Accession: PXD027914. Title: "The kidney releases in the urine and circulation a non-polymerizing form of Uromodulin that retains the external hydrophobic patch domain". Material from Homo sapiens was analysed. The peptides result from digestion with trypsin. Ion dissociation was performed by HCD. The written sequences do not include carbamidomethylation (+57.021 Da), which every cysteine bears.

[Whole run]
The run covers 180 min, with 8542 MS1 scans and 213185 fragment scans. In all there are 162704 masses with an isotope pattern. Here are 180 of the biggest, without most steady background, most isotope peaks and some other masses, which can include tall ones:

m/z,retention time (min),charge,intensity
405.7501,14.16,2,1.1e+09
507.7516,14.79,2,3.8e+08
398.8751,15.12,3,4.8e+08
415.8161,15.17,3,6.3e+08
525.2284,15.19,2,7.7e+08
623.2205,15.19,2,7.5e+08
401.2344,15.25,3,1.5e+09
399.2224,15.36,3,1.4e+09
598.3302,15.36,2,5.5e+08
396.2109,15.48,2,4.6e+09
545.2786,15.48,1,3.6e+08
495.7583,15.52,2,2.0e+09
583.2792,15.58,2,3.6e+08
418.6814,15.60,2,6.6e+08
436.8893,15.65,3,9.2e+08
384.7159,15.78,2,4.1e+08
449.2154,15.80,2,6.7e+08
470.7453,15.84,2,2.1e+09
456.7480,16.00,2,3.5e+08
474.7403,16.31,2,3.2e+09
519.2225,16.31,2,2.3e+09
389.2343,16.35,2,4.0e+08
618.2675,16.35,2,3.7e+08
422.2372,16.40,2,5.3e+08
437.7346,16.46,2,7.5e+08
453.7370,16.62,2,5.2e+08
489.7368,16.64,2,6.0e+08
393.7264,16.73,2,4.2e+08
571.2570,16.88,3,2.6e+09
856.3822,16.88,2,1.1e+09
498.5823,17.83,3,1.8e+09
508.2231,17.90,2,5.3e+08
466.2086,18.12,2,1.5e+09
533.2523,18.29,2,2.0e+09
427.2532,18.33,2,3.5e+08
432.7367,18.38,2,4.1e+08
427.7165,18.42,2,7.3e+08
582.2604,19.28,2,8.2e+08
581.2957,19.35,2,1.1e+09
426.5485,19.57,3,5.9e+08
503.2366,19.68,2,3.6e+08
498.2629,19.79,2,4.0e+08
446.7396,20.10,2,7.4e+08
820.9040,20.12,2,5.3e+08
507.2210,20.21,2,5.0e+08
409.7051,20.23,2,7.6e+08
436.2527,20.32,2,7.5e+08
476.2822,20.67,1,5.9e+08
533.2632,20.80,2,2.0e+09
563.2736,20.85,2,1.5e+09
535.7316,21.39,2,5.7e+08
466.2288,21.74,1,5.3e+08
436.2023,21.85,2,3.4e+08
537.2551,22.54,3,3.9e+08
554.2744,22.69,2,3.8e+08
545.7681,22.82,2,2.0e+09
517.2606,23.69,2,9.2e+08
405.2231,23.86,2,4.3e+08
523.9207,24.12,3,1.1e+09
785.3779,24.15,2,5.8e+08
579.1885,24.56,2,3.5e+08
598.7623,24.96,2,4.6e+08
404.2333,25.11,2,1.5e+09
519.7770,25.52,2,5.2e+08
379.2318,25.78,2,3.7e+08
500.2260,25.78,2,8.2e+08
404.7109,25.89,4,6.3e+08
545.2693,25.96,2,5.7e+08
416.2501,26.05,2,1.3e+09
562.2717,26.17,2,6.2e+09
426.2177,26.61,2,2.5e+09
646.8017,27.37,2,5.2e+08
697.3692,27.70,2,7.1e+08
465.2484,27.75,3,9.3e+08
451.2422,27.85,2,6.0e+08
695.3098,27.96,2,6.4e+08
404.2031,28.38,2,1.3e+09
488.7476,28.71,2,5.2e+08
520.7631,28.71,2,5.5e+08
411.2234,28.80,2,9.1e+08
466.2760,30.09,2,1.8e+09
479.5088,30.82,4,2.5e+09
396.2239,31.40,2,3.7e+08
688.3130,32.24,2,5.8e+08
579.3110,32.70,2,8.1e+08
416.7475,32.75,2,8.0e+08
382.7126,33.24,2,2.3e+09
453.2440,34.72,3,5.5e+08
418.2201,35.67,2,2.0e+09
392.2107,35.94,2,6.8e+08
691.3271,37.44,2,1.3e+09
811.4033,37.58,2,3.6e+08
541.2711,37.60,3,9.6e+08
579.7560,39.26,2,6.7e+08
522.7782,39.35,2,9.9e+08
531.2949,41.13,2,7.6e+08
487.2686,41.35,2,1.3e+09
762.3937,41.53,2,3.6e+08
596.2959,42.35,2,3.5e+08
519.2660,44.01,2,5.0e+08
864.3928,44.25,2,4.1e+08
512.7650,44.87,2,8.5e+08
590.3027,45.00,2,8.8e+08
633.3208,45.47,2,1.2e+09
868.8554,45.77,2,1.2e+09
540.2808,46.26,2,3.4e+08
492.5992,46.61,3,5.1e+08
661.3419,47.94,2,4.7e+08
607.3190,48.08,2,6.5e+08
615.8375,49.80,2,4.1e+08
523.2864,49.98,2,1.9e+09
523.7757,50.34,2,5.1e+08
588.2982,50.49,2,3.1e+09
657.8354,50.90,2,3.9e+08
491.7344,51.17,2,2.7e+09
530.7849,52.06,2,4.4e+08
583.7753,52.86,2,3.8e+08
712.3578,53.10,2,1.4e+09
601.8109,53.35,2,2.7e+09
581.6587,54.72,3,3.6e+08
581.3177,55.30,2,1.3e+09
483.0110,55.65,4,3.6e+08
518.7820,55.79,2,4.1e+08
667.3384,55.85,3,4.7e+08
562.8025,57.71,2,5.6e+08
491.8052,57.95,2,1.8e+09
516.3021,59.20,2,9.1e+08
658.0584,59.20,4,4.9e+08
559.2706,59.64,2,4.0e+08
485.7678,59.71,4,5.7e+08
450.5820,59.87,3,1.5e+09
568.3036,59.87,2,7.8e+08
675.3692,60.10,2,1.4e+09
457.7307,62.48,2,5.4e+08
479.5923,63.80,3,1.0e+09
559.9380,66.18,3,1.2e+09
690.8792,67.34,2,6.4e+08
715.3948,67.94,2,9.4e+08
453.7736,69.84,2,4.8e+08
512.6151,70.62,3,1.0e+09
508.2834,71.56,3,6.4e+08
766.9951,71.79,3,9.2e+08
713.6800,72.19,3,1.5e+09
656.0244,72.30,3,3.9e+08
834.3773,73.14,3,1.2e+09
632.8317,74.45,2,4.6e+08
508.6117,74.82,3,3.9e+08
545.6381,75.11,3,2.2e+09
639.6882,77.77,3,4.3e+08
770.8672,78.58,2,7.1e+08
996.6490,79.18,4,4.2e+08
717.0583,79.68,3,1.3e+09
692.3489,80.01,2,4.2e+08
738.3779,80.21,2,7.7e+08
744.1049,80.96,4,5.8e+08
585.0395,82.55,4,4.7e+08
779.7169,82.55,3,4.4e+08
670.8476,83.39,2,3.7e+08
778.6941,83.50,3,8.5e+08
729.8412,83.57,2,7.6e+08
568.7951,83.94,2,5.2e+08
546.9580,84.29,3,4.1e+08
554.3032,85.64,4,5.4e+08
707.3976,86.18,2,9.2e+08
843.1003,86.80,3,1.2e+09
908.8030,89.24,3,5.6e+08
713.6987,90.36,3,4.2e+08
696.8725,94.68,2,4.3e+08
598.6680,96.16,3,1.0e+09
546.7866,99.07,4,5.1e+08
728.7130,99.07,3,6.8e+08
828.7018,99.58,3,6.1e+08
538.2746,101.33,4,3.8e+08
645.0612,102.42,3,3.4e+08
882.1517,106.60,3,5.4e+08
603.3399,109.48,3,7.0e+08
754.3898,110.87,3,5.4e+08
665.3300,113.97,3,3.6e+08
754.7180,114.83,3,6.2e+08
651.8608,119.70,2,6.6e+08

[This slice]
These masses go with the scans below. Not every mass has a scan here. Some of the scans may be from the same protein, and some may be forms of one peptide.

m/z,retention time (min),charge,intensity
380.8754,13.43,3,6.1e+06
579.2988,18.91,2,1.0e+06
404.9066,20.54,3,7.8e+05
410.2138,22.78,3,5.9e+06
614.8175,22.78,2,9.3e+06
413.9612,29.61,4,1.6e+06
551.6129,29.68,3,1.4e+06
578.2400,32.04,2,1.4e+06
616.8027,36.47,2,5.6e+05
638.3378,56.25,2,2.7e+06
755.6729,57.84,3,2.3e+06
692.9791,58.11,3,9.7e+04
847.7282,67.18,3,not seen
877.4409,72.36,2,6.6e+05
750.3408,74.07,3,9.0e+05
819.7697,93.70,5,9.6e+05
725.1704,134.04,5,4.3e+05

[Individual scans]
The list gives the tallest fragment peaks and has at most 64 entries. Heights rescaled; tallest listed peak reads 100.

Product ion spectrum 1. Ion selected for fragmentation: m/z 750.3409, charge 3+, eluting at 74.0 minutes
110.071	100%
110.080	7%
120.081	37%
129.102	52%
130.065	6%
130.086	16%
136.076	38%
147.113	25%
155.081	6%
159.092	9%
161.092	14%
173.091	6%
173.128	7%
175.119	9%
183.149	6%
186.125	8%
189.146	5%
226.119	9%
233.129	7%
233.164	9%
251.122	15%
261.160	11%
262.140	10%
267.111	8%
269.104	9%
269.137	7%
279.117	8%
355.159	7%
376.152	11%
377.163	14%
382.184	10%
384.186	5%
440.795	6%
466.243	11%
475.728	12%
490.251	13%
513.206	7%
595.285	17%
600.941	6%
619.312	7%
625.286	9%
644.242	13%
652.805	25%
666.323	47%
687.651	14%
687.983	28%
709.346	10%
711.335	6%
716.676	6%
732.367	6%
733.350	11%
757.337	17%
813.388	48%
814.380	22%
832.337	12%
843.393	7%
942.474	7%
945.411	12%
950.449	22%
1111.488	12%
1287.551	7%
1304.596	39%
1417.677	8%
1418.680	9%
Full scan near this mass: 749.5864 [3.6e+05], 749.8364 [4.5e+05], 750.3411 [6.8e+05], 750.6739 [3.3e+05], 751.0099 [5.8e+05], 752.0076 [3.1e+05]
Matched peaks: 175.119 y1, 466.243 y4, 595.285 y5, 666.323 y6, 813.388 y7, 950.449 y8, 475.728 y8^2, 1304.596 y12, 652.805 y12^2, 1417.677 y13, 709.346 y13^2, 843.393 y15^2, 687.651 y18^3, 832.337 b7, 945.411 b8, 161.092 a2, 155.081 internal PG, 226.119 internal PGA, 267.111 internal EH, 269.104 internal HM, 355.159 internal PGAE, 376.152 internal PYD, 513.206 internal PYDH, 757.337 internal PYDHML, 110.071 immonium H, 120.081 immonium F, 136.076 immonium Y, 687.983 y18^3 iso1, 1418.680 y13 iso1
Possible peptides:
#1 TSPYDHMLPGAEHFAEYAGR (prob. 0.90)

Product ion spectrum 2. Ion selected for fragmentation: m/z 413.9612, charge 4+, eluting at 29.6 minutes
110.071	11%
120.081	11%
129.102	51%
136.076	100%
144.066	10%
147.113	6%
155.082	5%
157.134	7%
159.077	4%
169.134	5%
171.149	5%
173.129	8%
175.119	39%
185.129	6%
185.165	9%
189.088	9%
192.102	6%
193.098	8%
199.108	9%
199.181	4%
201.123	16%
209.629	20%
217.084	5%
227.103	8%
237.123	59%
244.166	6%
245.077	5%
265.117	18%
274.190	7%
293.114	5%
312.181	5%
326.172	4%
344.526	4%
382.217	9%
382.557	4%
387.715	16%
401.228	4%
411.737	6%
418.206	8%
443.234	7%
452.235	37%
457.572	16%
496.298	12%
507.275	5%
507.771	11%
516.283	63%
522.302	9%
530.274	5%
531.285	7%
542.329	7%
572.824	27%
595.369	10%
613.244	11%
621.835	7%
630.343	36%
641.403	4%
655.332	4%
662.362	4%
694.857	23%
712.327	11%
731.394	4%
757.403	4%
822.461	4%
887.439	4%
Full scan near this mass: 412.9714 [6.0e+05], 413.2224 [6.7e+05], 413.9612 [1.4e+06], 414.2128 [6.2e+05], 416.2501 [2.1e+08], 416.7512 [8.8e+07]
Matched peaks: 175.119 y1, 209.629 y3^2, 387.715 y6^2, 452.235 y7^2, 516.283 y8^2, 344.526 y8^3, 572.824 y9^2, 382.217 y9^3, 630.343 y10^2, 694.857 y11^2, 265.117 b2, 401.228 y3-NH3, 530.274 y4-NH3, 443.234 y7-H2O^2, 507.275 y8-H2O^2, 507.771 y8-NH3^2, 237.123 a2, 189.088 internal ES-CO, 217.084 internal ES, 245.077 internal ED, 293.114 internal YE, 136.076 immonium Y
Possible peptides:
#1 TYEDIKENLESRR (prob. 0.99)

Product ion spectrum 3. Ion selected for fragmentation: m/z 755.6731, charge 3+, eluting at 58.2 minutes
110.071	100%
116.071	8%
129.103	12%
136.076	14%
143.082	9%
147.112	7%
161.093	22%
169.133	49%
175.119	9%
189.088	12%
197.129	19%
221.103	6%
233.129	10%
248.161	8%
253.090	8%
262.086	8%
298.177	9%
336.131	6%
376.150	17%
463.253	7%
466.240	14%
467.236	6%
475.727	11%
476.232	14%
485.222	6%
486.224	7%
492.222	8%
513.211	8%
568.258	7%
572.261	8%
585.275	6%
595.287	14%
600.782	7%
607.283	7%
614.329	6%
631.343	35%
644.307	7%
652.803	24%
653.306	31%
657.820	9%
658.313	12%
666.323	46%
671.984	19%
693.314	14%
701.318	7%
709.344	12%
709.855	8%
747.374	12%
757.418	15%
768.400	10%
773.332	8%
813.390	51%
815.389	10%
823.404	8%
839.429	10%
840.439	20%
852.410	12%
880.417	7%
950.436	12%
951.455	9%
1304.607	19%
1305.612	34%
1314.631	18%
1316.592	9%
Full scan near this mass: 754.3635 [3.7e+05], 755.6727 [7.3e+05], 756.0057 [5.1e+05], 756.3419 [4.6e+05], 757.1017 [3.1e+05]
Relative to scan 1, the neutral mass is about 16.00 Da heavier. The peaks in common include scan 1's y5, y6, y7, y8, y8^2, y12, y12^2 and y13^2.
Matched peaks: 175.119 y1, 466.240 y4, 595.287 y5, 666.323 y6, 813.390 y7, 950.436 y8, 475.727 y8^2, 1304.607 y12, 652.803 y12^2, 709.344 y13^2, 189.088 b2, 161.093 a2, 376.150 internal PYD, 492.222 internal PGAEH, 513.211 internal PYDH, 773.332 internal PYDHM(ox)L, 110.071 immonium H, 136.076 immonium Y, 653.306 y12^2 iso1
Possible peptides:
#1 TSPYDHM(ox)LPGAEHFAEYAGR (prob. 0.90)

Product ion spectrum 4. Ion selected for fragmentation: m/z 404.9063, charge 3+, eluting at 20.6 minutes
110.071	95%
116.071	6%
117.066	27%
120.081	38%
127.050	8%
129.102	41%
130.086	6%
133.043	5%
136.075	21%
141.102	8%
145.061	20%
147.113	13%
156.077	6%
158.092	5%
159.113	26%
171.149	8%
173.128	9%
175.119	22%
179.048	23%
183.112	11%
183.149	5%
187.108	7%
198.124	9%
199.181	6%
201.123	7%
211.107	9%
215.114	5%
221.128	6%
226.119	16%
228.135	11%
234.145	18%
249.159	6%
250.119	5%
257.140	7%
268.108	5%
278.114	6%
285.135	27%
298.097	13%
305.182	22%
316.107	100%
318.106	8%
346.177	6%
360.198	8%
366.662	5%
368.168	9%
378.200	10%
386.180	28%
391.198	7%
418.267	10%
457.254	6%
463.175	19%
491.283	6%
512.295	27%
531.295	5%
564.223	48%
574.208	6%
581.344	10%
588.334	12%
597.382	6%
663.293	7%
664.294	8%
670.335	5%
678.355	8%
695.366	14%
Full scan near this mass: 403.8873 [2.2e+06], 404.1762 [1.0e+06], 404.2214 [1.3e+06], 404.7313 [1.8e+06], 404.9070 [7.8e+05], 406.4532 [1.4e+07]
Matched peaks: 147.113 y1, 378.200 y4, 491.283 y5, 588.334 y6, 512.295 b4, 418.267 b7^2, 129.102 y1-H2O, 130.086 y1-NH3, 187.108 y2-NH3
Possible peptides:
#1 LRQNLPLSSGK (prob. 0.80)

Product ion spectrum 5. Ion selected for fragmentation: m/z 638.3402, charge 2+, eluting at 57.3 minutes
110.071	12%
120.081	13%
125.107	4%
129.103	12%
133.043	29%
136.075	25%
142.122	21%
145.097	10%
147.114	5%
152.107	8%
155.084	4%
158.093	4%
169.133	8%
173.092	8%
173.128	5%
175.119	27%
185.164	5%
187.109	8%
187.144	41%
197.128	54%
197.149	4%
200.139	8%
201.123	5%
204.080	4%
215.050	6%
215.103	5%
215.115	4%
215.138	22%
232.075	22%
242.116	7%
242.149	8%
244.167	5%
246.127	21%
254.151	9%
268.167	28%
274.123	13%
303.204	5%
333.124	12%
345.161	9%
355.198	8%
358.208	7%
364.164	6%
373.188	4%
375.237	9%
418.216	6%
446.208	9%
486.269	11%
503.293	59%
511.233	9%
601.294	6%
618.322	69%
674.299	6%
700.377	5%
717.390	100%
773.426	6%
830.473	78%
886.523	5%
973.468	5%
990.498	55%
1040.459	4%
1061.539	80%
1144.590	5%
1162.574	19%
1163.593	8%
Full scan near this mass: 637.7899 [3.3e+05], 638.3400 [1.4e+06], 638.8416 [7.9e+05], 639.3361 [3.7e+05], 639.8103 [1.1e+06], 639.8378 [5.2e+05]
Matched peaks: 175.119 y1, 375.237 y3, 503.293 y4, 618.322 y5, 717.390 y6, 830.473 y7, 990.498 y8, 1061.539 y9, 1162.574 y10, 215.138 b2, 446.208 b4, 158.093 y1-NH3, 358.208 y3-NH3, 486.269 y4-NH3, 601.294 y5-NH3, 973.468 y8-NH3, 1144.590 y10-H2O, 197.128 b2-H2O, 268.167 b3-H2O, 187.144 a2, 145.097 internal TA-CO, 173.092 internal TA, 173.128 internal SL-CO, 187.109 internal VD-CO, 201.123 internal SL, 204.080 internal AC-CO, 215.103 internal VD, 232.075 internal AC, 246.127 internal CL-CO, 274.123 internal CL, 333.124 internal TAC, 345.161 internal ACL, 373.188 internal CLV, 133.043 immonium C(cam)
Possible peptides:
#1 LTACLVDQSLR (prob. 0.99)

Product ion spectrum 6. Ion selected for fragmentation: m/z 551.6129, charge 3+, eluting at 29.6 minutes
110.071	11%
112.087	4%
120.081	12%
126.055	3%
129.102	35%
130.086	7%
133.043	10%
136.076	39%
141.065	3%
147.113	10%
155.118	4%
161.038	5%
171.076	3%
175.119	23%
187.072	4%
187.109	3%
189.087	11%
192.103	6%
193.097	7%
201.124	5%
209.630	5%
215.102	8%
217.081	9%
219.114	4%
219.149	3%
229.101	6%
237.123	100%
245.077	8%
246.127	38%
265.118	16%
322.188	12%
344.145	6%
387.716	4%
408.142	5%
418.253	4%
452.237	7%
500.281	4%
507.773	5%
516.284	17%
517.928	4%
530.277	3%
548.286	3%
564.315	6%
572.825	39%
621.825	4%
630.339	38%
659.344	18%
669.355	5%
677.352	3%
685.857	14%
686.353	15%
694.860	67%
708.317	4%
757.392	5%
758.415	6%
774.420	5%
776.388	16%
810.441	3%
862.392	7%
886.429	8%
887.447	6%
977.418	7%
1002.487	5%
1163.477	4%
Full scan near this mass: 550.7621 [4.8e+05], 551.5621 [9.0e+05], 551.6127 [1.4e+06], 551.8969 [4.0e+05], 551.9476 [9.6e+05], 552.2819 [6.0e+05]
The same neutral mass as scan 2, at another charge and at about the same time. The peaks in common include scan 2's y1, y3^2, y6^2, y7^2, y8^2, y9^2, y10^2 and y11^2.
Matched peaks: 175.119 y1, 418.253 y3, 209.630 y3^2, 774.420 y6, 387.716 y6^2, 452.237 y7^2, 516.284 y8^2, 572.825 y9^2, 630.339 y10^2, 694.860 y11^2, 776.388 y12^2, 517.928 y12^3, 265.118 b2, 757.392 y6-NH3, 507.773 y8-NH3^2, 564.315 y9-NH3^2, 621.825 y10-NH3^2, 685.857 y11-H2O^2, 686.353 y11-NH3^2, 237.123 a2, 189.087 internal ES-CO, 217.081 internal ES, 245.077 internal ED, 408.142 internal YED, 112.087 immonium R-NH3, 136.076 immonium Y
Possible peptides:
#1 TYEDIKENLESRR (prob. 0.99)
Likely co-fragmented peptide: VDEVGGEALGR/2 at m/z 551.28, with 215.102 b2, 344.145 b3, 659.344 y7, 758.415 y8, 1002.487 y10

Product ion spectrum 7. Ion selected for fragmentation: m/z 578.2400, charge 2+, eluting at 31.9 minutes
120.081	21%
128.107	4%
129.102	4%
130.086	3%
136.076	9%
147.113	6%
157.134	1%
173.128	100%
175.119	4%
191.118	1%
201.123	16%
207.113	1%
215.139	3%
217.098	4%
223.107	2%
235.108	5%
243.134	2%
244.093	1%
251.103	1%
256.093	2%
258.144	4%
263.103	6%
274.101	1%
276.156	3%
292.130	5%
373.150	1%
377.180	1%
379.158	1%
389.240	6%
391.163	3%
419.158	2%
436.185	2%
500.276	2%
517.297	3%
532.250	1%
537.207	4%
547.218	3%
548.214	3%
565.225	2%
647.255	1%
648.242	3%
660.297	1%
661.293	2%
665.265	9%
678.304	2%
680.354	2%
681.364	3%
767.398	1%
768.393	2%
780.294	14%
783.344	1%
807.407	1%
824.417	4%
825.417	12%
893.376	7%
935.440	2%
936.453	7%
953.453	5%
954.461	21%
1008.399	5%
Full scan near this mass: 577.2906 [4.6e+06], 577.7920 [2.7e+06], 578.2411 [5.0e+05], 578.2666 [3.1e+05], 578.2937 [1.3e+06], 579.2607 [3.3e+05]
Matched peaks: 175.119 y1, 377.180 y3, 537.207 y4, 665.265 y5, 780.294 y6, 893.376 y7, 1008.399 y8, 263.103 b2, 647.255 y5-H2O, 648.242 y5-NH3, 235.108 a2, 120.081 immonium F
Possible peptides:
#1 FDIDQCSDR (prob. 0.99)

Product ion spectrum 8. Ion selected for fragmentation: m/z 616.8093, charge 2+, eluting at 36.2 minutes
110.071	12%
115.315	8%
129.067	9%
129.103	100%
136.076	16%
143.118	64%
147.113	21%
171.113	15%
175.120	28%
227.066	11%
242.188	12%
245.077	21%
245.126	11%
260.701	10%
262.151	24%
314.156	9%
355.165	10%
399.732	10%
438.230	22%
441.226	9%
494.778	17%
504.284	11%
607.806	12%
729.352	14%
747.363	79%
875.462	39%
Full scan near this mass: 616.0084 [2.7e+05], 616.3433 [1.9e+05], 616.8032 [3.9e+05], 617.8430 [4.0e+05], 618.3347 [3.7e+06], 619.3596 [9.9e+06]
Matched peaks: 175.120 y1, 262.151 y2, 504.284 y4, 747.363 y6, 875.462 y7, 438.230 y7^2, 494.778 y8^2, 245.077 b2, 729.352 b6, 245.126 y2-NH3, 227.066 b2-H2O, 607.806 precursor-H2O^2, 242.188 internal IK
Possible peptides:
#1 EDIKENLESR (prob. 0.99)

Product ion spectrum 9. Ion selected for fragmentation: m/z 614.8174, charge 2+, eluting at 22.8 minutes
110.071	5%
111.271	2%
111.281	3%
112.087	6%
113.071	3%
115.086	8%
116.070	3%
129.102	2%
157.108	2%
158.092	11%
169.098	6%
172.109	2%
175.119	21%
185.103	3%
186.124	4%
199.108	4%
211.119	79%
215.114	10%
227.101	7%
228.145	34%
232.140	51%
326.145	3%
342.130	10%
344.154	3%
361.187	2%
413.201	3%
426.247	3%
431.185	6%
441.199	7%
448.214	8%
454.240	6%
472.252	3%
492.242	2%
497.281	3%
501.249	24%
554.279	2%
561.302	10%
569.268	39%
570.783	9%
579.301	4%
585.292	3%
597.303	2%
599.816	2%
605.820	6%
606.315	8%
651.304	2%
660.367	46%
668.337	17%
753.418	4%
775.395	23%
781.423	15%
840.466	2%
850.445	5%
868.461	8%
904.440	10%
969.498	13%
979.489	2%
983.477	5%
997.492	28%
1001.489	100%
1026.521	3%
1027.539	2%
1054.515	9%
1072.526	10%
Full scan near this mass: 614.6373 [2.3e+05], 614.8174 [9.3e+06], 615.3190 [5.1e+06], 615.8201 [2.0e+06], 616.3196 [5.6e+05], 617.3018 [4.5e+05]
Matched peaks: 175.119 y1, 232.140 y2, 361.187 y3, 448.214 y4, 561.302 y5, 660.367 y6, 775.395 y7, 904.440 y8, 1001.489 y9, 501.249 y9^2, 579.301 y10^2, 228.145 b2, 454.240 b4, 569.268 b5, 668.337 b6, 781.423 b7, 997.492 b9, 1054.515 b10, 157.108 y1-H2O, 158.092 y1-NH3, 215.114 y2-NH3, 344.154 y3-NH3, 431.185 y4-NH3, 983.477 y9-H2O, 492.242 y9-H2O^2, 570.783 y10-NH3^2, 211.119 b2-NH3, 651.304 b6-NH3, 850.445 b8-H2O, 979.489 b9-H2O, 426.247 a4, 969.498 a9, 1026.521 a10, 199.108 internal PE-CO, 227.101 internal PE, 342.130 internal PED, 441.199 internal PEDV, 554.279 internal PEDVI, 112.087 immonium R-NH3
Possible peptides:
#1 ARPEDVISEGR (prob. 0.99)

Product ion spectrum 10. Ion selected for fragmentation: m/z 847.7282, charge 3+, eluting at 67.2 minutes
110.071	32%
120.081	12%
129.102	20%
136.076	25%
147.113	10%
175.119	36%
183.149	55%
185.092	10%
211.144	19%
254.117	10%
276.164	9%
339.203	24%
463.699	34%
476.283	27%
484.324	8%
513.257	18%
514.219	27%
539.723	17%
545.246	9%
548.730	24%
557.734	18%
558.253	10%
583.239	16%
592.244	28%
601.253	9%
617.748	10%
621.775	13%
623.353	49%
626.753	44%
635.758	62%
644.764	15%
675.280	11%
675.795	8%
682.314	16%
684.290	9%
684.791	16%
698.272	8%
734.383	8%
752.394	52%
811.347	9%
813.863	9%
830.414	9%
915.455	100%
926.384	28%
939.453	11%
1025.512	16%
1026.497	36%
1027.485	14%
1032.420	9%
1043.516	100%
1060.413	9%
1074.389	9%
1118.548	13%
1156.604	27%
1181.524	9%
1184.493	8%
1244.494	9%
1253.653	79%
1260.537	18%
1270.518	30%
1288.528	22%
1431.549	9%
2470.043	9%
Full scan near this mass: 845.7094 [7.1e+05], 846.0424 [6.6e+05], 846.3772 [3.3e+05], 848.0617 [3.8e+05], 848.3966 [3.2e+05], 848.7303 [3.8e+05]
Matched peaks: 175.119 y1, 276.164 y2, 476.283 y4, 623.353 y5, 752.394 y6, 915.455 y7, 1043.516 y8, 1156.604 y9, 1253.653 y10, 545.246 b4, 682.314 b5, 811.347 b6, 926.384 b7, 463.699 b7^2, 514.219 b8^2, 557.734 b9^2, 601.253 b10^2, 1288.528 b11, 644.764 b11^2, 813.863 b14^2, 734.383 y6-H2O, 1025.512 y8-H2O, 1026.497 y8-NH3, 513.257 y8-H2O^2, 548.730 b9-H2O^2, 592.244 b10-H2O^2, 1270.518 b11-H2O, 635.758 b11-H2O^2, 684.290 b12-H2O^2, 684.791 b12-NH3^2, 183.149 internal PI-CO, 185.092 internal SP, 211.144 internal PI, 339.203 internal PIQ, 583.239 internal CRHE, 110.071 immonium H, 120.081 immonium F, 136.076 immonium Y
Possible peptides:
#1 LDCRHEN(deam)TSSSPIQYEFSLTR (prob. 0.99)

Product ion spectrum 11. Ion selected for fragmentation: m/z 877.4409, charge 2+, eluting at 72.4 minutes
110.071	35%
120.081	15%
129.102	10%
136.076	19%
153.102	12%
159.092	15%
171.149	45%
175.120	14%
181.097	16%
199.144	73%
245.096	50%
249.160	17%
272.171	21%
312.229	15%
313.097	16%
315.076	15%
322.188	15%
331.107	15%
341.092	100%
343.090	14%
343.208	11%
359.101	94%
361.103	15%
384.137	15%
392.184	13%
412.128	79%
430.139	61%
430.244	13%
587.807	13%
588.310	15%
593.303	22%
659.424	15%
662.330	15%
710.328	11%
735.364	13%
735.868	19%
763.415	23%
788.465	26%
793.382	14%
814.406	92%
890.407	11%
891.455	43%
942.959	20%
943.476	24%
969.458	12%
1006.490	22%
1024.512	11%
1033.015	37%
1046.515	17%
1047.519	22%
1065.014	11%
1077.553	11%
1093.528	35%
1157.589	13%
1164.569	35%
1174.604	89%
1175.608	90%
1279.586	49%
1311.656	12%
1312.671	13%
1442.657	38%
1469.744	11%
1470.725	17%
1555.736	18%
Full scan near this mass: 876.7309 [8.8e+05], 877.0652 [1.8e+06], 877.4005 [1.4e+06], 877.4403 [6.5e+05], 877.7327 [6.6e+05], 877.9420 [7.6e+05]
Matched peaks: 175.120 y1, 272.171 y2, 343.208 y3, 430.244 y4, 593.303 y5, 763.415 y7, 891.455 y8, 1006.490 y9, 1093.528 y10, 1164.569 y11, 1279.586 y12, 1442.657 y13, 1555.736 y14, 199.144 b2, 312.229 b3, 171.149 a2, 392.184 internal IYD, 136.076 immonium Y
Possible peptides:
#1 VVIYDASDQGLYSAPR (prob. 0.99)

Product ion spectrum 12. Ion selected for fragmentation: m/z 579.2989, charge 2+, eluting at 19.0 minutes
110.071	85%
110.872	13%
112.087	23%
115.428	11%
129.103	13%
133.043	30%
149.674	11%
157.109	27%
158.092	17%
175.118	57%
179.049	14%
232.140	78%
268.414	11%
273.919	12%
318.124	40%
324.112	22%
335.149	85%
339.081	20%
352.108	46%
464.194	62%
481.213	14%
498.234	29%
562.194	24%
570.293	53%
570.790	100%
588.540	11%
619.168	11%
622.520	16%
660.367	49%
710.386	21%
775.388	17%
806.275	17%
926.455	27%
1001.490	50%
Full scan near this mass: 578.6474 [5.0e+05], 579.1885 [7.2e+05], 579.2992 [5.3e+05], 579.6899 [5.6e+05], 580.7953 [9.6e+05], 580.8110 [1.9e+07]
Against scan 9, the neutral mass is about 71.04 Da lighter. Recurring here: that scan's y1, y2, y6, y7 and y9. Shifted by that mass: scan 9's b5 to 498.234 (b4 here), b7 to 710.386 (b6 here), b9 to 926.455 (b8 here).
Matched peaks: 175.118 y1, 232.140 y2, 660.367 y6, 775.388 y7, 1001.490 y9, 498.234 b4, 710.386 b6, 926.455 b8, 157.109 y1-H2O, 158.092 y1-NH3, 570.293 precursor-H2O^2, 570.790 precursor-NH3^2, 112.087 immonium R-NH3
Possible peptides:
#1 RPEDVISEGR (prob. 0.99)

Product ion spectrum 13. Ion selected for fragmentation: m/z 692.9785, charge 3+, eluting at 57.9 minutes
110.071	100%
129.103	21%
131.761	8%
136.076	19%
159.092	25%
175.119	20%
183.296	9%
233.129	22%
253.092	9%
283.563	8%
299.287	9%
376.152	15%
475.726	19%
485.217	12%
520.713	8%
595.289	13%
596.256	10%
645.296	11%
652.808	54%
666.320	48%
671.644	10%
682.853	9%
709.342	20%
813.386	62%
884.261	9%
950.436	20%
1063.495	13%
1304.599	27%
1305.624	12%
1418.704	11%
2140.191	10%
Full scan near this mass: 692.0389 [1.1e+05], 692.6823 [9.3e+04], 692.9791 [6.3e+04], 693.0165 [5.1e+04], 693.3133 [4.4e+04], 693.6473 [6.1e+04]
Against scan 3, this peptide measures about 188.08 Da lighter. The peaks in common include scan 3's y5, y6, y7, y8, y8^2, y12, y12^2 and y13^2.
Matched peaks: 175.119 y1, 595.289 y5, 666.320 y6, 813.386 y7, 950.436 y8, 475.726 y8^2, 1304.599 y12, 652.808 y12^2, 709.342 y13^2, 376.152 b3, 233.129 a2, 671.644 precursor-CH4SO^3, 253.092 internal DH, 485.217 internal AEHF, 110.071 immonium H, 136.076 immonium Y
Possible peptides:
#1 PYDHM(ox)LPGAEHFAEYAGR (prob. 0.90)

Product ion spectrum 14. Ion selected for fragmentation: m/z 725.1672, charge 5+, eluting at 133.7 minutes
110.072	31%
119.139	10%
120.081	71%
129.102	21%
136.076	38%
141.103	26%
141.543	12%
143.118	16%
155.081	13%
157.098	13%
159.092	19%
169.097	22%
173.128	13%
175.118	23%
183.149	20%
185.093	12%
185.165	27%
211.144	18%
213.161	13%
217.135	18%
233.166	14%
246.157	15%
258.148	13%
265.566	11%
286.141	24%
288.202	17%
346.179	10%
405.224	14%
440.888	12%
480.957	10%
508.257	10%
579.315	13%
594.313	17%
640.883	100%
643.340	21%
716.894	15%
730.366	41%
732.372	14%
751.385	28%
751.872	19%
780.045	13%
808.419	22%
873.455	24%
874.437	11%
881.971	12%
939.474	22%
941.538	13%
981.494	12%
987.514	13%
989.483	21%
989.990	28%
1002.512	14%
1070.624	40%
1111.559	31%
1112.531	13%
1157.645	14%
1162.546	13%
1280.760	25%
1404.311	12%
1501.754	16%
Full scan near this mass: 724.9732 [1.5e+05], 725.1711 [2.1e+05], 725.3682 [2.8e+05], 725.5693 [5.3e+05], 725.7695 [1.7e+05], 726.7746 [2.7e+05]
Matched peaks: 175.118 y1, 288.202 y2, 643.340 y5, 730.366 y6, 987.514 y8, 579.315 y10^2, 1501.754 y13, 751.385 y13^2, 989.483 y17^2, 1111.559 y19^2, 286.141 b3, 873.455 b17^2, 258.148 a3, 346.179 internal PFT, 405.224 internal PGHI, 110.072 immonium H, 120.081 immonium F, 989.990 y17^2 iso1
Possible peptides:
#1 DGIEPGHIPGTVNIPFTDFLSQEGLEKSPEEIR (prob. 0.90)

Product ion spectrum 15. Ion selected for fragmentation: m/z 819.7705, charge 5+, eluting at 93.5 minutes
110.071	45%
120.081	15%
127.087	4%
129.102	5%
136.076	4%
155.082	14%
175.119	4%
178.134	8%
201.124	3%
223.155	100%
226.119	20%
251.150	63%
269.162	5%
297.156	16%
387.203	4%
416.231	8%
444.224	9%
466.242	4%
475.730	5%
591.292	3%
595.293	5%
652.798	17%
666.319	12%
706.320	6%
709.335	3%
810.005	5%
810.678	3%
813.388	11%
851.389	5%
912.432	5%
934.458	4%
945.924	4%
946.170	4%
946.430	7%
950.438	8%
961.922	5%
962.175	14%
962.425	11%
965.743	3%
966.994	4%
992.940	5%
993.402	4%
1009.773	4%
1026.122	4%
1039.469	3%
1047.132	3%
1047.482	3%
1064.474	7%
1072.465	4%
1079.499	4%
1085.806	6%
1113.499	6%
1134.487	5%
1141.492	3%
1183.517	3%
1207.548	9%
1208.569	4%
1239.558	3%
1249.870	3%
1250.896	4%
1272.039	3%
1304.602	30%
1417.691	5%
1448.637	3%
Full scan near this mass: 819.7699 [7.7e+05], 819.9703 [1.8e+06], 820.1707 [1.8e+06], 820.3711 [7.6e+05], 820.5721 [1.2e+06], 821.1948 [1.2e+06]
Compared with scan 3, the neutral mass is about 1829.82 Da heavier. Shared peaks include that scan's y5, y6, y7, y8, y8^2, y12, y12^2 and y13^2.
Matched peaks: 175.119 y1, 466.242 y4, 595.293 y5, 666.319 y6, 813.388 y7, 950.438 y8, 475.730 y8^2, 1079.499 y9, 1207.548 y11, 1304.602 y12, 652.798 y12^2, 1417.691 y13, 709.335 y13^2, 851.389 y15^2, 1047.132 y27^3, 1134.487 y29^3, 1183.517 y30^3, 1249.870 y33^3, 251.150 b2, 223.155 a2, 127.087 internal PG-CO, 155.082 internal PG, 226.119 internal PGA, 297.156 internal PGAA, 444.224 internal PGAAF, 591.292 internal PGAAFF, 110.071 immonium H, 120.081 immonium F, 136.076 immonium Y
Possible peptides:
#1 HIPGAAFFDIDQCSDRTSPYDHM(ox)LPGAEHFAEYAGR (prob. 0.90)

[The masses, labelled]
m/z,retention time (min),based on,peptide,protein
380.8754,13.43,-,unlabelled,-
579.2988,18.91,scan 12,RPEDVISEGR,MPST
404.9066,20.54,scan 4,LRQNLPLSSGK (uncertain),"MPST, if the peptide is right"
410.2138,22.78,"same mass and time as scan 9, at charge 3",ARPEDVISEGR,MPST
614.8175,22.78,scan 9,ARPEDVISEGR,MPST
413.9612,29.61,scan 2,TYEDIKENLESRR,MPST
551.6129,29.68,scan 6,TYEDIKENLESRR,MPST
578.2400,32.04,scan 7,FDIDQCSDR,MPST
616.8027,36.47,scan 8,EDIKENLESR,MPST
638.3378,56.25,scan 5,LTACLVDQSLR,THY1
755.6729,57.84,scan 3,TSPYDHM(ox)LPGAEHFAEYAGR,MPST
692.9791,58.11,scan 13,PYDHM(ox)LPGAEHFAEYAGR,MPST
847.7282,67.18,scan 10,LDCRHEN(deam)TSSSPIQYEFSLTR,THY1
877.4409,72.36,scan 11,VVIYDASDQGLYSAPR,MPST
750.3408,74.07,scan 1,TSPYDHMLPGAEHFAEYAGR,MPST
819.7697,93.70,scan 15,HIPGAAFFDIDQCSDRTSPYDHM(ox)LPGAEHFAEYAGR,MPST
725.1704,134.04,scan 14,DGIEPGHIPGTVNIPFTDFLSQEGLEKSPEEIR,MPST

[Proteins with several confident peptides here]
- Scans 1, 2, 3, 6, 7, 8, 9, 11, 12, 13, 14 and 15: 10 peptides of 3-mercaptopyruvate sulfurtransferase (MPST, P25325). These scans cover residues 53-88, 97-112, 165-177, 198-230 and 283-293 of its 297 residues. Scan 4 may belong here too.
- Scans 5 and 10: 2 peptides of Thy-1 membrane glycoprotein (THY1, P04216). These scans cover residues 25-56 of its 161 residues.